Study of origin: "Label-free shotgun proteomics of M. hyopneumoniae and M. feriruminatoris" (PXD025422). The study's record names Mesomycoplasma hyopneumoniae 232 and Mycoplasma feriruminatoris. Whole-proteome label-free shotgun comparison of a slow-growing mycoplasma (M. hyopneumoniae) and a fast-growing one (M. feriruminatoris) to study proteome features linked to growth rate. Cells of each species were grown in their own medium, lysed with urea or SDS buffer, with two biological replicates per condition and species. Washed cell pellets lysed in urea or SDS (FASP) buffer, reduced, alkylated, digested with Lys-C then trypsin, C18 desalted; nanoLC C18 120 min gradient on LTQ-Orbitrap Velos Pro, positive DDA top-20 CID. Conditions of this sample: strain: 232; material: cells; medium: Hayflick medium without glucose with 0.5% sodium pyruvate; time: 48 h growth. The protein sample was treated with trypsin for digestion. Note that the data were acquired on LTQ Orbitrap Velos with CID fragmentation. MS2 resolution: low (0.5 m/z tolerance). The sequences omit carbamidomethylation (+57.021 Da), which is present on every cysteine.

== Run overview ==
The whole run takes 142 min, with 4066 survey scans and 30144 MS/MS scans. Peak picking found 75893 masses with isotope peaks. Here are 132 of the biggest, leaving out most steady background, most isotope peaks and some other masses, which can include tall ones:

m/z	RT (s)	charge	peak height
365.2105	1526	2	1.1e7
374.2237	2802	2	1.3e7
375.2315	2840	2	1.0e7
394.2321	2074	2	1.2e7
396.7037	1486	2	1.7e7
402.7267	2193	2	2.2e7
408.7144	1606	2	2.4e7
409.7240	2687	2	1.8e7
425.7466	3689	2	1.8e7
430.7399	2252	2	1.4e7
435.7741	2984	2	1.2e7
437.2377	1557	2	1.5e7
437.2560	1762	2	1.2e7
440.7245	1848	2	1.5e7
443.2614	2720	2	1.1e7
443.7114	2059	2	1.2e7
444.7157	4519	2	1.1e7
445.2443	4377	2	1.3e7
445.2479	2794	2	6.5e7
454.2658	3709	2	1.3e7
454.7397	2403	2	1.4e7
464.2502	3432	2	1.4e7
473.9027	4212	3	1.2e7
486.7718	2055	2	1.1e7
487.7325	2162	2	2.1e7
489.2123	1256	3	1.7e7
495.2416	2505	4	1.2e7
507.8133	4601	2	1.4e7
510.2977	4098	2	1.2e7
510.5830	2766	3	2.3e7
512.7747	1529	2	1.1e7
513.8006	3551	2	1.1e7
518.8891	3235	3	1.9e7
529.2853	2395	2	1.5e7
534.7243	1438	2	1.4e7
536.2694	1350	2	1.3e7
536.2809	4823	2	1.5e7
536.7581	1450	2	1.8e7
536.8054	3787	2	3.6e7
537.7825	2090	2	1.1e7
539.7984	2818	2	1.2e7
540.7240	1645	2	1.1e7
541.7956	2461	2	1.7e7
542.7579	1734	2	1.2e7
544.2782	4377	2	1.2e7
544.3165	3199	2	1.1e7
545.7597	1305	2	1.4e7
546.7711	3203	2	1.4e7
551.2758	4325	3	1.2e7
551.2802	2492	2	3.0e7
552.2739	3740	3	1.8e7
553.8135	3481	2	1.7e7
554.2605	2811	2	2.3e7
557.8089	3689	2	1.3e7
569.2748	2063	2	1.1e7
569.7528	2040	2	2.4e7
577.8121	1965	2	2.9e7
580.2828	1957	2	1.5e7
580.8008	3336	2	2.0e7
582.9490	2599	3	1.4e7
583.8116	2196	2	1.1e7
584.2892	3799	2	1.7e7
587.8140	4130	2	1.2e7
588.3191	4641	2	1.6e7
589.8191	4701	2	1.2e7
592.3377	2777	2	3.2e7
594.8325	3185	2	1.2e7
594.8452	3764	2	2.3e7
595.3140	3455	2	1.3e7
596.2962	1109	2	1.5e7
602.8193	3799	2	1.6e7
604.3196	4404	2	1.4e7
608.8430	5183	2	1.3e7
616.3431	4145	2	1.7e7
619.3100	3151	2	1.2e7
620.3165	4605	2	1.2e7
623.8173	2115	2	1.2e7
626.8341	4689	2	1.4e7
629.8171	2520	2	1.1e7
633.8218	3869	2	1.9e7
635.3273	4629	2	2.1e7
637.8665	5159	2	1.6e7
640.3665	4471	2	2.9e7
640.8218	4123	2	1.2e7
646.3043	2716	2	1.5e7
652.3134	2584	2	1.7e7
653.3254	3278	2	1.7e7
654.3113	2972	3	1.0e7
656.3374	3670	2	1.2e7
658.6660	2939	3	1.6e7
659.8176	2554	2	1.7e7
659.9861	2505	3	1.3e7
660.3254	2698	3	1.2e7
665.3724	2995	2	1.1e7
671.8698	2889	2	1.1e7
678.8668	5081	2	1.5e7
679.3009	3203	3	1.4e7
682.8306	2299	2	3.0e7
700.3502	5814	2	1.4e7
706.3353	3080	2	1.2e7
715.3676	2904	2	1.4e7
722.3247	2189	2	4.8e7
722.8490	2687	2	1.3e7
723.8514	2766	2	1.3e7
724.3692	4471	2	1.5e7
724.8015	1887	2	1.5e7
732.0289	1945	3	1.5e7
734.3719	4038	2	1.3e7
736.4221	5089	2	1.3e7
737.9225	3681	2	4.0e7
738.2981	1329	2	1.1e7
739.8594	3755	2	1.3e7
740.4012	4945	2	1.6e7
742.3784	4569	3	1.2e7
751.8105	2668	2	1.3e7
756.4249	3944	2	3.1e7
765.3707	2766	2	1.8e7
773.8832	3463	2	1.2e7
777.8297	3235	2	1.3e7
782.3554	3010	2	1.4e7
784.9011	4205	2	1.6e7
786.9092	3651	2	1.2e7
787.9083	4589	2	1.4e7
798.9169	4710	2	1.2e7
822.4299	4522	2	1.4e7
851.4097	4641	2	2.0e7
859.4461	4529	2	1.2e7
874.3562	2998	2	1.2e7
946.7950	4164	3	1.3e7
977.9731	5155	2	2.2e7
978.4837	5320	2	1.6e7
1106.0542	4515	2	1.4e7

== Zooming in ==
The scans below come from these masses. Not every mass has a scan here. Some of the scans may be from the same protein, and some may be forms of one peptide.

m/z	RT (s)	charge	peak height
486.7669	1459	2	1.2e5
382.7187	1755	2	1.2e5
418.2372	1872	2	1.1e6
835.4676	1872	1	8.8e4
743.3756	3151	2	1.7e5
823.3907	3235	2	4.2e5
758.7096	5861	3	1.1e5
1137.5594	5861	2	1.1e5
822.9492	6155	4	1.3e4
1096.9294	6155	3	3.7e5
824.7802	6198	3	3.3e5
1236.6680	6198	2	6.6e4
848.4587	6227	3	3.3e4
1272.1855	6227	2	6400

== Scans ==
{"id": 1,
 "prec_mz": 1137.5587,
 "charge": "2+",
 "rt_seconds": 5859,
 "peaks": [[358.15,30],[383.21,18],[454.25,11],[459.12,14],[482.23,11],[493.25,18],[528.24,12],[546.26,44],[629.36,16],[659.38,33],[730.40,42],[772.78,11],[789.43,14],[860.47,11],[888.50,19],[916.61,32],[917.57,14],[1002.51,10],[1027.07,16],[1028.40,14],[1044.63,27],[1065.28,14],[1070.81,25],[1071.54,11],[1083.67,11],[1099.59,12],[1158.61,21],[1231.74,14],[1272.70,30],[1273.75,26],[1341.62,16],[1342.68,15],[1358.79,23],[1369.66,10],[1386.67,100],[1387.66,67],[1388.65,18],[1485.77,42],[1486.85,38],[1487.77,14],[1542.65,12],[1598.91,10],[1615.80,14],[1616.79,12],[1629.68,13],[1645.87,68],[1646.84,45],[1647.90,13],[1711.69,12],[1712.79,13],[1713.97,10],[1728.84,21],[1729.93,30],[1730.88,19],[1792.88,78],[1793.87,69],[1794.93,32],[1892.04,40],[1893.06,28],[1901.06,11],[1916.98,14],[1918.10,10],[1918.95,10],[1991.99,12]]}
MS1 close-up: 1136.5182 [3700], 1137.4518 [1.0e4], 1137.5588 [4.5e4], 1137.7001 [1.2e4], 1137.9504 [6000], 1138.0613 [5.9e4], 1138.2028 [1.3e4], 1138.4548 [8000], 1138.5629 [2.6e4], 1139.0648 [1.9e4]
Likeliest peptide: WPVVFCVNNNQWAISTPNK 99%
From: Pyruvate dehydrogenase E1 component subunit alpha (pdhA, Q601D7, Mesomycoplasma hyopneumoniae)
Fragment matches: 358.15 (y3 +PNK), 459.12 (y4 +T), 546.26 (y5 +S), 659.38 (y6 +I), 730.40 (y7 +A), 916.61 (y8 +W), 1044.63 (y9 +Q), 1158.61 (y10 +N), 1272.70 (y11 +N), 1386.67 (y12 +N), 1485.77 (y13 +V), 1645.87 (y14 +C), 1792.88 (y15 +F), 1892.04 (y16 +V), 383.21 (b3 +WPV), 482.23 (b4 +V), 629.36 (b5 +F), 789.43 (b6 +C), 888.50 (b7 +V), 1002.51 (b8 +N), 1358.79 (b11 +NNQ), 1615.80 (b13 +WA), 1728.84 (b14 +I), 1916.98 (b16 +ST), 528.24 (y5-H2O), 1369.66 (y12-NH3), 1099.59 (b9-NH3), 1341.62 (b11-NH3), 1711.69 (b14-NH3), 454.25 (a4), 860.47 (a7), 917.57 (y8 iso1), 1273.75 (y11 iso1), 1342.68 (b11-NH3 iso1), 1387.66 (y12 iso1), 1486.85 (y13 iso1), 1616.79 (b13 iso1), 1646.84 (y14 iso1), 1712.79 (b14-NH3 iso1), 1793.87 (y15 iso1), 1893.06 (y16 iso1), 1918.10 (b16 iso1)

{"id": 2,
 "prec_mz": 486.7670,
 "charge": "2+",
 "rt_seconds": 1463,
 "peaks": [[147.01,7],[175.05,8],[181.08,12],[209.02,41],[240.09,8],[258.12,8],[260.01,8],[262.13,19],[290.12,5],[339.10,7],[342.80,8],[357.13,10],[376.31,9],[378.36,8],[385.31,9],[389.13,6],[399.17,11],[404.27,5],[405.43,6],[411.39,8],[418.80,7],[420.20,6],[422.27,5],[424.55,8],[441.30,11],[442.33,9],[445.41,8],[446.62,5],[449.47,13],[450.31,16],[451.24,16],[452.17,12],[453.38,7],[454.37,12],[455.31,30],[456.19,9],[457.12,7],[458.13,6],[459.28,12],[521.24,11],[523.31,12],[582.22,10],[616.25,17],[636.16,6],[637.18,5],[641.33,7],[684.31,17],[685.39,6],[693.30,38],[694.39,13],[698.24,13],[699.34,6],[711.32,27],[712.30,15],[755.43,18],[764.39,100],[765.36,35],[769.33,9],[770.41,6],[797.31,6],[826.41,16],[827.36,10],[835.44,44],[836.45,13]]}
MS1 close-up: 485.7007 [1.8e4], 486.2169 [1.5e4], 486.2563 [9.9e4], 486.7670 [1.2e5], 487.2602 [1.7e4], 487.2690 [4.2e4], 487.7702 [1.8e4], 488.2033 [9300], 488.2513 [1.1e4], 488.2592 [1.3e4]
Likeliest peptide: HAAGIAYAAK 99%
From: Pyruvate dehydrogenase E1 component subunit alpha (pdhA, Q601D7, Mesomycoplasma hyopneumoniae)
Fragment matches: 147.01 (y1 +K), 452.17 (y4 +YAA), 523.31 (y5 +A), 693.30 (y7 +GI), 764.39 (y8 +A), 835.44 (y9 +A), 209.02 (b2 +HA), 450.31 (b5 +AGI), 521.24 (b6 +A), 684.31 (b7 +Y), 755.43 (b8 +A), 826.41 (b9 +A), 262.13 (b3-H2O), 181.08 (a2), 422.27 (a5), 685.39 (b7 iso1), 694.39 (y7 iso1), 765.36 (y8 iso1), 827.36 (b9 iso1), 836.45 (y9 iso1)

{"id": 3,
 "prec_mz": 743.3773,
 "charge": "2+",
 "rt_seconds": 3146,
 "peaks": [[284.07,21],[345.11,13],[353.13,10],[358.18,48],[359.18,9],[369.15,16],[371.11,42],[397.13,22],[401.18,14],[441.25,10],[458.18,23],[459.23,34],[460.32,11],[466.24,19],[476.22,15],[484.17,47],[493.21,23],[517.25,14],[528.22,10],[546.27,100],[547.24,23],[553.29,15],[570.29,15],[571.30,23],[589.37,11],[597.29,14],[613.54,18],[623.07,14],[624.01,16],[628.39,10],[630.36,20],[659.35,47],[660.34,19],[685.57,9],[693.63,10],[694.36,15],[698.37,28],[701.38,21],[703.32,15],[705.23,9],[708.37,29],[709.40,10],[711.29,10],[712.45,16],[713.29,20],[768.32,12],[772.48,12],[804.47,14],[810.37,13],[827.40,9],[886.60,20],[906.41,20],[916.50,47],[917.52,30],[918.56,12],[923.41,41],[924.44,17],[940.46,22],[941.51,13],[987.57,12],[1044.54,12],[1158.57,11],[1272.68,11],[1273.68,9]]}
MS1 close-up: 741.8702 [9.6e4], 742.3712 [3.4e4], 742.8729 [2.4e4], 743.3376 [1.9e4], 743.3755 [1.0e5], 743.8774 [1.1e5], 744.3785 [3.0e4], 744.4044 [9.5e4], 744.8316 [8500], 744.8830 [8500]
Against scan 1, this peptide measures about 788.36 Da lighter. The peaks in common include scan 1's y3, y4, y5, y6, y8, y9, y10 and y11. Shifted by that mass: scan 1's b11 to 570.29 (b5 here), b13 to 827.40 (b7 here), b14 to 940.46 (b8 here).
Likeliest peptide: VNNNQWAISTPNK 99%
From: Pyruvate dehydrogenase E1 component subunit alpha (pdhA, Q601D7, Mesomycoplasma hyopneumoniae)
Fragment matches: 358.18 (y3 +PNK), 459.23 (y4 +T), 546.27 (y5 +S), 659.35 (y6 +I), 916.50 (y8 +WA), 1044.54 (y9 +Q), 1158.57 (y10 +N), 1272.68 (y11 +N), 570.29 (b5), 827.40 (b7 +WA), 940.46 (b8 +I), 441.25 (y4-H2O), 528.22 (y5-H2O), 553.29 (b5-NH3), 810.37 (b7-NH3), 923.41 (b8-NH3), 359.18 (y3 iso1), 460.32 (y4 iso1), 547.24 (y5 iso1), 660.34 (y6 iso1), 917.52 (y8 iso1), 924.44 (b8-NH3 iso1), 941.51 (b8 iso1), 1273.68 (y11 iso1)

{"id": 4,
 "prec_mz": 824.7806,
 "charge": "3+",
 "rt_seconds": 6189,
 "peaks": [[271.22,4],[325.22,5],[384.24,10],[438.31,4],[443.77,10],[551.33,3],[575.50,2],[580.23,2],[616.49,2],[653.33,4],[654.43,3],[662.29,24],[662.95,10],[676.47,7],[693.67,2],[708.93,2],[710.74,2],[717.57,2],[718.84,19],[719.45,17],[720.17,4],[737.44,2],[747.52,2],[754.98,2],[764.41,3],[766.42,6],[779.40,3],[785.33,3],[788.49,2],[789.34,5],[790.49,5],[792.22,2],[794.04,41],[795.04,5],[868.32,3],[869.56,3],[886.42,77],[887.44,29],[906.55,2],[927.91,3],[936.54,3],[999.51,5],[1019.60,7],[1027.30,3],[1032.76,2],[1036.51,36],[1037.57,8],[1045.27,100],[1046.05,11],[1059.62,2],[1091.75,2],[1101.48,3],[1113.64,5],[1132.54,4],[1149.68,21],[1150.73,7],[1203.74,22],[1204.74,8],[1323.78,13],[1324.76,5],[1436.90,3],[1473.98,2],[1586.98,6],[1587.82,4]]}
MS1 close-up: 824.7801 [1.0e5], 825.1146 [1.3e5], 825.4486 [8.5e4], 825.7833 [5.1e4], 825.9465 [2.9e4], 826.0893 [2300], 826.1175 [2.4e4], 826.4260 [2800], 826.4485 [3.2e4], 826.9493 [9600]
Likeliest peptide: GNVIPENVNVLPINIPIGTQFSH 90%
From: Pyruvate dehydrogenase E1 component subunit alpha (pdhA, Q601D7, Mesomycoplasma hyopneumoniae)
Fragment matches: 676.47 (y6), 789.34 (y7 +I), 886.42 (y8 +P), 443.77 (y8++), 999.51 (y9 +I), 1113.64 (y10 +N), 1323.78 (y12 +PI), 662.29 (y12++), 1436.90 (y13 +L), 718.84 (y13++), 1045.27 (y19++), 271.22 (b3 +GNV), 384.24 (b4 +I), 1036.51 (b10), 1149.68 (b11 +L), 575.50 (b11++), 1473.98 (b14 +PIN), 737.44 (b14++), 1586.98 (b15 +I), 794.04 (b15++), 1019.60 (b10-NH3), 887.44 (y8 iso1), 1037.57 (b10 iso1), 1150.73 (b11 iso1), 1324.76 (y12 iso1), 1587.82 (b15 iso1)

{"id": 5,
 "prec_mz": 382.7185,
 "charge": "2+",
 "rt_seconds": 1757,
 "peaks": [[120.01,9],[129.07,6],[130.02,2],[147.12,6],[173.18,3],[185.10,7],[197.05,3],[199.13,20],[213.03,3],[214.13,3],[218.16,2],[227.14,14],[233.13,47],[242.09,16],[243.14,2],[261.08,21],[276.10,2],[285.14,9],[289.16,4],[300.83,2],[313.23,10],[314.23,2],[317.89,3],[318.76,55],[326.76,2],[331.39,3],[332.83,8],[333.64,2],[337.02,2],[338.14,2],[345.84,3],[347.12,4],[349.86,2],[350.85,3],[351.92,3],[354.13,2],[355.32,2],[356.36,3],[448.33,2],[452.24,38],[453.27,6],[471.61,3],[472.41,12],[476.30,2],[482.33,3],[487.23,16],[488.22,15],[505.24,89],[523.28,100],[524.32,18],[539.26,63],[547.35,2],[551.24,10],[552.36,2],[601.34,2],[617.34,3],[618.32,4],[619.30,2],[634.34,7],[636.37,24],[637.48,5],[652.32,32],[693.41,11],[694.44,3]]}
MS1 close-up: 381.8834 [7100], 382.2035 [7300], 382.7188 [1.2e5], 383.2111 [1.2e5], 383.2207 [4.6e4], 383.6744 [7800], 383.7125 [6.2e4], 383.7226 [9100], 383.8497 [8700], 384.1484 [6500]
Against scan 2, the neutral mass is about 208.10 Da lighter. Recurring here: that scan's y1, y4, y5 and y7. Shifted by that mass: that scan's b5 to 242.09 (b3 here), b6 to 313.23 (b4 here), b7 to 476.30 (b5 here), b8 to 547.35 (b6 here), b9 to 618.32 (b7 here).
Likeliest peptide: AGIAYAAK 99%
From: Pyruvate dehydrogenase E1 component subunit alpha (pdhA, Q601D7, Mesomycoplasma hyopneumoniae)
Fragment matches: 147.12 (y1 +K), 218.16 (y2 +A), 289.16 (y3 +A), 452.24 (y4 +Y), 523.28 (y5 +A), 636.37 (y6 +I), 318.76 (y6++), 693.41 (y7 +G), 242.09 (b3 +AGI), 313.23 (b4 +A), 476.30 (b5 +Y), 547.35 (b6 +A), 618.32 (b7 +A), 214.13 (a3), 453.27 (y4 iso1), 524.32 (y5 iso1), 637.48 (y6 iso1), 694.44 (y7 iso1)

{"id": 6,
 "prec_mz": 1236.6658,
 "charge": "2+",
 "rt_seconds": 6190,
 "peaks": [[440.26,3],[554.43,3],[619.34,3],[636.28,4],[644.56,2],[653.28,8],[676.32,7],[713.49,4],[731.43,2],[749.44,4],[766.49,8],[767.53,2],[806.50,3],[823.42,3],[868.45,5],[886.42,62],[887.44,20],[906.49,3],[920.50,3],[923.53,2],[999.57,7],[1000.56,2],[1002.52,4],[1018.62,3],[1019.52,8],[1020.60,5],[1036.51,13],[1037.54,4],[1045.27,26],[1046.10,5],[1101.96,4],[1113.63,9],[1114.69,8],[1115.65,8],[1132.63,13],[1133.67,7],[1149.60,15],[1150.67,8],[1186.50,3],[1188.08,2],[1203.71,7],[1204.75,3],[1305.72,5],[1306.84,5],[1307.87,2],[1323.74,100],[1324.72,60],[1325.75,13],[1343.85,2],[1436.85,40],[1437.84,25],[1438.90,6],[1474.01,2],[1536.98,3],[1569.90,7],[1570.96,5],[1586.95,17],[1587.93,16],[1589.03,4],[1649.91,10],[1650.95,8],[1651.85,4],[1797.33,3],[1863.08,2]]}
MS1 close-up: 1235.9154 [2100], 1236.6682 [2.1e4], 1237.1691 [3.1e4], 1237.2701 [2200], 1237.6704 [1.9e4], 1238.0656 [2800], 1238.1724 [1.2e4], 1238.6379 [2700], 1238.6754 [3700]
The same neutral mass as scan 4, at another charge and at about the same time. The peaks in common include scan 4's b15, y6, y8, y9, y10, y12, y13 and y19++.
Likeliest peptide: GNVIPENVNVLPINIPIGTQFSH 99%
From: Pyruvate dehydrogenase E1 component subunit alpha (pdhA, Q601D7, Mesomycoplasma hyopneumoniae)
Fragment matches: 619.34 (y5), 676.32 (y6 +G), 886.42 (y8 +PI), 999.57 (y9 +I), 1113.63 (y10 +N), 1323.74 (y12 +PI), 1436.85 (y13 +L), 1649.91 (y15 +NV), 1863.08 (y17 +NV), 1045.27 (y19++ +PE), 823.42 (b8), 1036.51 (b10 +NV), 1149.60 (b11 +L), 1586.95 (b15), 868.45 (y8-H2O), 1305.72 (y12-H2O), 653.28 (y12-H2O++), 806.50 (b8-NH3), 920.50 (b9-NH3), 1018.62 (b10-H2O), 1019.52 (b10-NH3), 1132.63 (b11-NH3), 1569.90 (b15-NH3), 887.44 (y8 iso1), 1000.56 (y9 iso1), 1020.60 (b10-NH3 iso1), 1037.54 (b10 iso1), 1114.69 (y10 iso1), 1133.67 (b11-NH3 iso1), 1150.67 (b11 iso1), 1324.72 (y12 iso1), 1437.84 (y13 iso1), 1570.96 (b15-NH3 iso1), 1587.93 (b15 iso1), 1650.95 (y15 iso1)

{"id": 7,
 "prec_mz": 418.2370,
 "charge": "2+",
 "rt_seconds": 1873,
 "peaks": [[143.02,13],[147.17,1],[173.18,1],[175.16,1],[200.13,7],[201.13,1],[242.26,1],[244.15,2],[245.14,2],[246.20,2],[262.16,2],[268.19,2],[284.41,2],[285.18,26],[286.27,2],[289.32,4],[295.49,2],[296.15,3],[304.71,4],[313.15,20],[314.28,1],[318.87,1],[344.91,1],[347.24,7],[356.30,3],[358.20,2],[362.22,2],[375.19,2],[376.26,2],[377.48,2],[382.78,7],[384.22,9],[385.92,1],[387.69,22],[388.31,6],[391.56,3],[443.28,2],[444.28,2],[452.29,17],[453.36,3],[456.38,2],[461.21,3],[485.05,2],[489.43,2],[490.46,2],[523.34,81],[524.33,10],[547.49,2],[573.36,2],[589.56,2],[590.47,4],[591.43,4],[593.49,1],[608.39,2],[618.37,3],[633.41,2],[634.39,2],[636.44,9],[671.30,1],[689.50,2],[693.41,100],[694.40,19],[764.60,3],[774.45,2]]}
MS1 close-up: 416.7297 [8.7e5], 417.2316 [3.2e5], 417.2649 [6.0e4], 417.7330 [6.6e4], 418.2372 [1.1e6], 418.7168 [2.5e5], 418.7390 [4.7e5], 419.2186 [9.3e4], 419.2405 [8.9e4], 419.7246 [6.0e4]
Compared with scan 5, the neutral mass is about 71.04 Da heavier. The peaks in common include that scan's y3, y4, y5, y6 and y7. Shifted by that mass: scan 5's b3 to 313.15 (b4 here), b4 to 384.22 (b5 here), b6 to 618.37 (b7 here).
Likeliest peptide: AAGIAYAAK 99%
From: Pyruvate dehydrogenase E1 component subunit alpha (pdhA, Q601D7, Mesomycoplasma hyopneumoniae)
Fragment matches: 289.32 (y3 +AAK), 452.29 (y4 +Y), 523.34 (y5 +A), 636.44 (y6 +I), 693.41 (y7 +G), 347.24 (y7++), 764.60 (y8 +A), 382.78 (y8++), 143.02 (b2 +AA), 313.15 (b4 +GI), 384.22 (b5 +A), 618.37 (b7 +YA), 285.18 (a4), 356.30 (a5), 453.36 (y4 iso1), 524.33 (y5 iso1), 694.40 (y7 iso1)

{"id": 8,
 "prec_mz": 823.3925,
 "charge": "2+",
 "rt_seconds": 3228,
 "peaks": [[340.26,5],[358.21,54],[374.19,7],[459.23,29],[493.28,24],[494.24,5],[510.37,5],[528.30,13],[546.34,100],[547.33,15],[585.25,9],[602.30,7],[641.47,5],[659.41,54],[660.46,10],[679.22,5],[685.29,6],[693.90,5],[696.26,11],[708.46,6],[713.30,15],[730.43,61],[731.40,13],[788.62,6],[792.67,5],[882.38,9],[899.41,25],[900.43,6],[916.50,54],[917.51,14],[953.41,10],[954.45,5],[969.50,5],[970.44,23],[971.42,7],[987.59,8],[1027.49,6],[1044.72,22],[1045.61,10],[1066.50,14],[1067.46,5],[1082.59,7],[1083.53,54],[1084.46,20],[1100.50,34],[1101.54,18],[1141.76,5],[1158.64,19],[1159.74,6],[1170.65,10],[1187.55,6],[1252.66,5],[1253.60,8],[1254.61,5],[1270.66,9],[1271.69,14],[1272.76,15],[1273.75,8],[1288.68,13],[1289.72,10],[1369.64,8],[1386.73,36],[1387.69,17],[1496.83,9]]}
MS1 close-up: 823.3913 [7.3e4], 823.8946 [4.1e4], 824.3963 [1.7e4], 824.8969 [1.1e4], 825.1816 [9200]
Compared with scan 3, the neutral mass is about 160.03 Da heavier. The peaks in common include that scan's y3, y4, y5, y6, y8, y9, y10 and y11. Shifted by that mass: scan 3's b7 to 987.59 (b8 here), b8 to 1100.50 (b9 here).
Likeliest peptide: CVNNNQWAISTPNK 99%
From: Pyruvate dehydrogenase E1 component subunit alpha (pdhA, Q601D7, Mesomycoplasma hyopneumoniae)
Fragment matches: 358.21 (y3 +PNK), 459.23 (y4 +T), 546.34 (y5 +S), 659.41 (y6 +I), 730.43 (y7 +A), 916.50 (y8 +W), 1044.72 (y9 +Q), 1158.64 (y10 +N), 1272.76 (y11 +N), 1386.73 (y12 +N), 693.90 (y12++), 374.19 (b3 +CVN), 602.30 (b5 +NN), 987.59 (b8 +QWA), 1100.50 (b9 +I), 1187.55 (b10 +S), 1288.68 (b11 +T), 340.26 (y3-H2O), 528.30 (y5-H2O), 641.47 (y6-H2O), 1027.49 (y9-NH3), 1141.76 (y10-NH3), 1369.64 (y12-NH3), 585.25 (b5-NH3), 713.30 (b6-NH3), 899.41 (b7-NH3), 969.50 (b8-H2O), 970.44 (b8-NH3), 1082.59 (b9-H2O), 1083.53 (b9-NH3), 1270.66 (b11-H2O), 1271.69 (b11-NH3), 547.33 (y5 iso1), 660.46 (y6 iso1), 731.40 (y7 iso1), 900.43 (b7-NH3 iso1), 917.51 (y8 iso1), 971.42 (b8-NH3 iso1), 1045.61 (y9 iso1), 1084.46 (b9-NH3 iso1), 1101.54 (b9 iso1), 1159.74 (y10 iso1), 1273.75 (y11 iso1), 1289.72 (b11 iso1), 1387.69 (y12 iso1)

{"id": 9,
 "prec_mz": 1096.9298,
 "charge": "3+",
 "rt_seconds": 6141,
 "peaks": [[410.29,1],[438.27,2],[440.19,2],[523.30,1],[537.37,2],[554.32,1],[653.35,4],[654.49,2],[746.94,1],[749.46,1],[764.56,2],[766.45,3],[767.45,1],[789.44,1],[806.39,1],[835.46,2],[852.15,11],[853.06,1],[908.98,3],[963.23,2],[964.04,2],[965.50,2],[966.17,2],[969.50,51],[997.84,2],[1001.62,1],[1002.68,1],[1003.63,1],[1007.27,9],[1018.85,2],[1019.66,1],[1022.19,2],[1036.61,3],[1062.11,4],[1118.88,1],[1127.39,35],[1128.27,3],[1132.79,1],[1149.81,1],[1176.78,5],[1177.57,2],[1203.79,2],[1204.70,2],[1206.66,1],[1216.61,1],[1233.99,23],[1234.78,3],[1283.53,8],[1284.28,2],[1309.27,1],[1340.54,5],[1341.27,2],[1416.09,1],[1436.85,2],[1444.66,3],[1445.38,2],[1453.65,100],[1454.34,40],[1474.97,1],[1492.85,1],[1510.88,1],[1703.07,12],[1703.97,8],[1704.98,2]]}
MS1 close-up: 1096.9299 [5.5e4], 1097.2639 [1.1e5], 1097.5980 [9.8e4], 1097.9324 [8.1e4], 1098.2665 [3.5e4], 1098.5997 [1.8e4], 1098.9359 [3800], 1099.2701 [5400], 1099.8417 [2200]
Against scan 4, the neutral mass is about 816.45 Da heavier. The peaks in common include scan 4's b10. Shifted by that mass, divided by the ion's charge: scan 4's y8 to 1703.07 (y17 here), y8++ to 852.15 (y17++ here), y13++ to 1127.39 (y22++ here), y19++ to 1453.65 (y28++ here).
Likeliest peptide: GNVIPENVNVLPINIPIGTQFSHAAGIAYAAK 99%
From: Pyruvate dehydrogenase E1 component subunit alpha (pdhA, Q601D7, Mesomycoplasma hyopneumoniae)
Fragment matches: 764.56 (y8), 1703.07 (y17), 852.15 (y17++), 908.98 (y18++ +I), 1127.39 (y22++), 1176.78 (y23++ +V), 1233.99 (y24++ +N), 1283.53 (y25++ +V), 1340.54 (y26++ +N), 1453.65 (y28++ +PE), 1007.27 (y29+++ +I), 1036.61 (b10), 969.50 (y28+++ or b19-H2O++), 1703.97 (y17 iso1)

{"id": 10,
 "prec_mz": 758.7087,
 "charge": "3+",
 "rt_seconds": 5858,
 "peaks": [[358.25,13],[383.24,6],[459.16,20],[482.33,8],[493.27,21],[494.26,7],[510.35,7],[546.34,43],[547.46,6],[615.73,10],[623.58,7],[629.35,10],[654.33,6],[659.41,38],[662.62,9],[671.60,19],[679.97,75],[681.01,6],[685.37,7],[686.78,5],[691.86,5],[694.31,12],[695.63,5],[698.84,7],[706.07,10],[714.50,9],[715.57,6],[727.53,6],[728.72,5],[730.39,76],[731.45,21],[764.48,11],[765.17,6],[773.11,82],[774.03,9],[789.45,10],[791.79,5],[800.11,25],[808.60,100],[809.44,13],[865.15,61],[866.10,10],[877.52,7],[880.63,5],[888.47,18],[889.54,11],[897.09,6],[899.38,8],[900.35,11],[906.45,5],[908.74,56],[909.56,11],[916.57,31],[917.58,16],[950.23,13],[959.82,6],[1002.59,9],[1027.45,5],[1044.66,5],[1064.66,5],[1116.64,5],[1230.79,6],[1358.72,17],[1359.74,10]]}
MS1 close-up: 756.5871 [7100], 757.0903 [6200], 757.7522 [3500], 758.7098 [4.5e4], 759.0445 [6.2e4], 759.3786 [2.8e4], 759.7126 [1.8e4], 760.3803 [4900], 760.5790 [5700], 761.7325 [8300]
Same neutral mass as scan 1, at another charge and at about the same time. Recurring here: scan 1's b7, b8, b11, y3, y5, y6, y7 and y8.
Likeliest peptide: WPVVFCVNNNQWAISTPNK 99%
From: Pyruvate dehydrogenase E1 component subunit alpha (pdhA, Q601D7, Mesomycoplasma hyopneumoniae)
Fragment matches: 358.25 (y3 +PNK), 546.34 (y5 +ST), 659.41 (y6 +I), 730.39 (y7 +A), 916.57 (y8 +W), 694.31 (y12++), 897.09 (y15++ +FCV), 383.24 (b3 +WPV), 482.33 (b4 +V), 629.35 (b5 +F), 789.45 (b6 +C), 888.47 (b7 +V), 1002.59 (b8 +N), 1116.64 (b9 +N), 615.73 (b10++ +N), 1358.72 (b11 +Q), 679.97 (b11++), 773.11 (b12++ +W), 808.60 (b13++ +A), 865.15 (b14++ +I), 908.74 (b15++ +S), 1064.66 (b18++ +TPN), 950.23 (b16-H2O++), 459.16 (y4 or y8++), 547.46 (y5 iso1), 731.45 (y7 iso1), 889.54 (b7 iso1), 917.58 (y8 iso1), 1359.74 (b11 iso1)

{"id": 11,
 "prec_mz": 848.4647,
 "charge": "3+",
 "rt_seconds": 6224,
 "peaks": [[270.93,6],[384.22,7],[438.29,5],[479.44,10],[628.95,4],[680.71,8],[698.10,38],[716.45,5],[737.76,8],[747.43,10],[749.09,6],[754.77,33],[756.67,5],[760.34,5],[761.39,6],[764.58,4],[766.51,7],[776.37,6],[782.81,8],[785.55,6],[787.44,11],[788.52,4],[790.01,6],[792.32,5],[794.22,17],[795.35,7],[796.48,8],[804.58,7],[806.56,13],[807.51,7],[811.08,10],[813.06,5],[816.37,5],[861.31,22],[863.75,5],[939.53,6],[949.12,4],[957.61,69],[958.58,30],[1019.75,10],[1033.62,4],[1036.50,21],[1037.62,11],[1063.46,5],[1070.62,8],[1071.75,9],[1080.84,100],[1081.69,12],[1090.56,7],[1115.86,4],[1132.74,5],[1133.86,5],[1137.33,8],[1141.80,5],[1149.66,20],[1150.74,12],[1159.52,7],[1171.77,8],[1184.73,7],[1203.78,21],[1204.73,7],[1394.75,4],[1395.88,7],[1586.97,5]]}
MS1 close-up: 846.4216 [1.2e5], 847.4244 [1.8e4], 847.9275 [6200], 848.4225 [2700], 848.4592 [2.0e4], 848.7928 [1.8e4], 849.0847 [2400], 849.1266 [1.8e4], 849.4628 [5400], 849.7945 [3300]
Against scan 4, the neutral mass is about 71.05 Da heavier. Recurring here: that scan's b4, b10, b11, b15 and b15++. Shifted by that mass, divided by the ion's charge: scan 4's y6 to 747.43 (y7 here), y8 to 957.61 (y9 here), y8++ to 479.44 (y9++ here), y9 to 1070.62 (y10 here), y10 to 1184.73 (y11 here).
Likeliest peptide: GNVIPENVNVLPINIPIGTQFSHA 90%
From: Pyruvate dehydrogenase E1 component subunit alpha (pdhA, Q601D7, Mesomycoplasma hyopneumoniae)
Fragment matches: 747.43 (y7), 957.61 (y9 +PI), 479.44 (y9++), 1070.62 (y10 +I), 1184.73 (y11 +N), 1394.75 (y13 +PI), 698.10 (y13++), 754.77 (y14++ +L), 861.31 (y16++ +NV), 1080.84 (y20++), 1137.33 (y21++ +I), 384.22 (b4), 1036.50 (b10), 1149.66 (b11 +L), 680.71 (b13++ +PI), 1586.97 (b15 +NI), 794.22 (b15++), 1115.86 (b21++), 939.53 (y9-H2O), 1071.75 (y20-H2O++), 806.56 (b8-NH3), 1019.75 (b10-NH3), 1132.74 (b11-NH3), 807.51 (b8-NH3 iso1), 958.58 (y9 iso1), 1037.62 (b10 iso1), 1150.74 (b11 iso1)

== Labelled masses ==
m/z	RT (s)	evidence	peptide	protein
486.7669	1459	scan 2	HAAGIAYAAK	pdhA
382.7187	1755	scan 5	AGIAYAAK	pdhA
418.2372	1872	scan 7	AAGIAYAAK	pdhA
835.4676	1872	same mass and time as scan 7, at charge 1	AAGIAYAAK	pdhA
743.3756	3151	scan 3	VNNNQWAISTPNK	pdhA
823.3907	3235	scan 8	CVNNNQWAISTPNK	pdhA
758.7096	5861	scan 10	WPVVFCVNNNQWAISTPNK	pdhA
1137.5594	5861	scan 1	WPVVFCVNNNQWAISTPNK	pdhA
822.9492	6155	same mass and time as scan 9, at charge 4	GNVIPENVNVLPINIPIGTQFSHAAGIAYAAK	pdhA
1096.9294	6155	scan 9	GNVIPENVNVLPINIPIGTQFSHAAGIAYAAK	pdhA
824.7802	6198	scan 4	GNVIPENVNVLPINIPIGTQFSH	pdhA
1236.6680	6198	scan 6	GNVIPENVNVLPINIPIGTQFSH	pdhA
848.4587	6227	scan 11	GNVIPENVNVLPINIPIGTQFSHA	pdhA
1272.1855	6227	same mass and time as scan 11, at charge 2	GNVIPENVNVLPINIPIGTQFSHA	pdhA

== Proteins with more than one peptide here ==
- Scans 1, 2, 3, 4, 5, 6, 7, 8, 9, 10 and 11: 9 peptides of Pyruvate dehydrogenase E1 component subunit alpha (pdhA, Q601D7, Mesomycoplasma hyopneumoniae). These scans cover residues 133-164 and 198-216 of its 374 residues.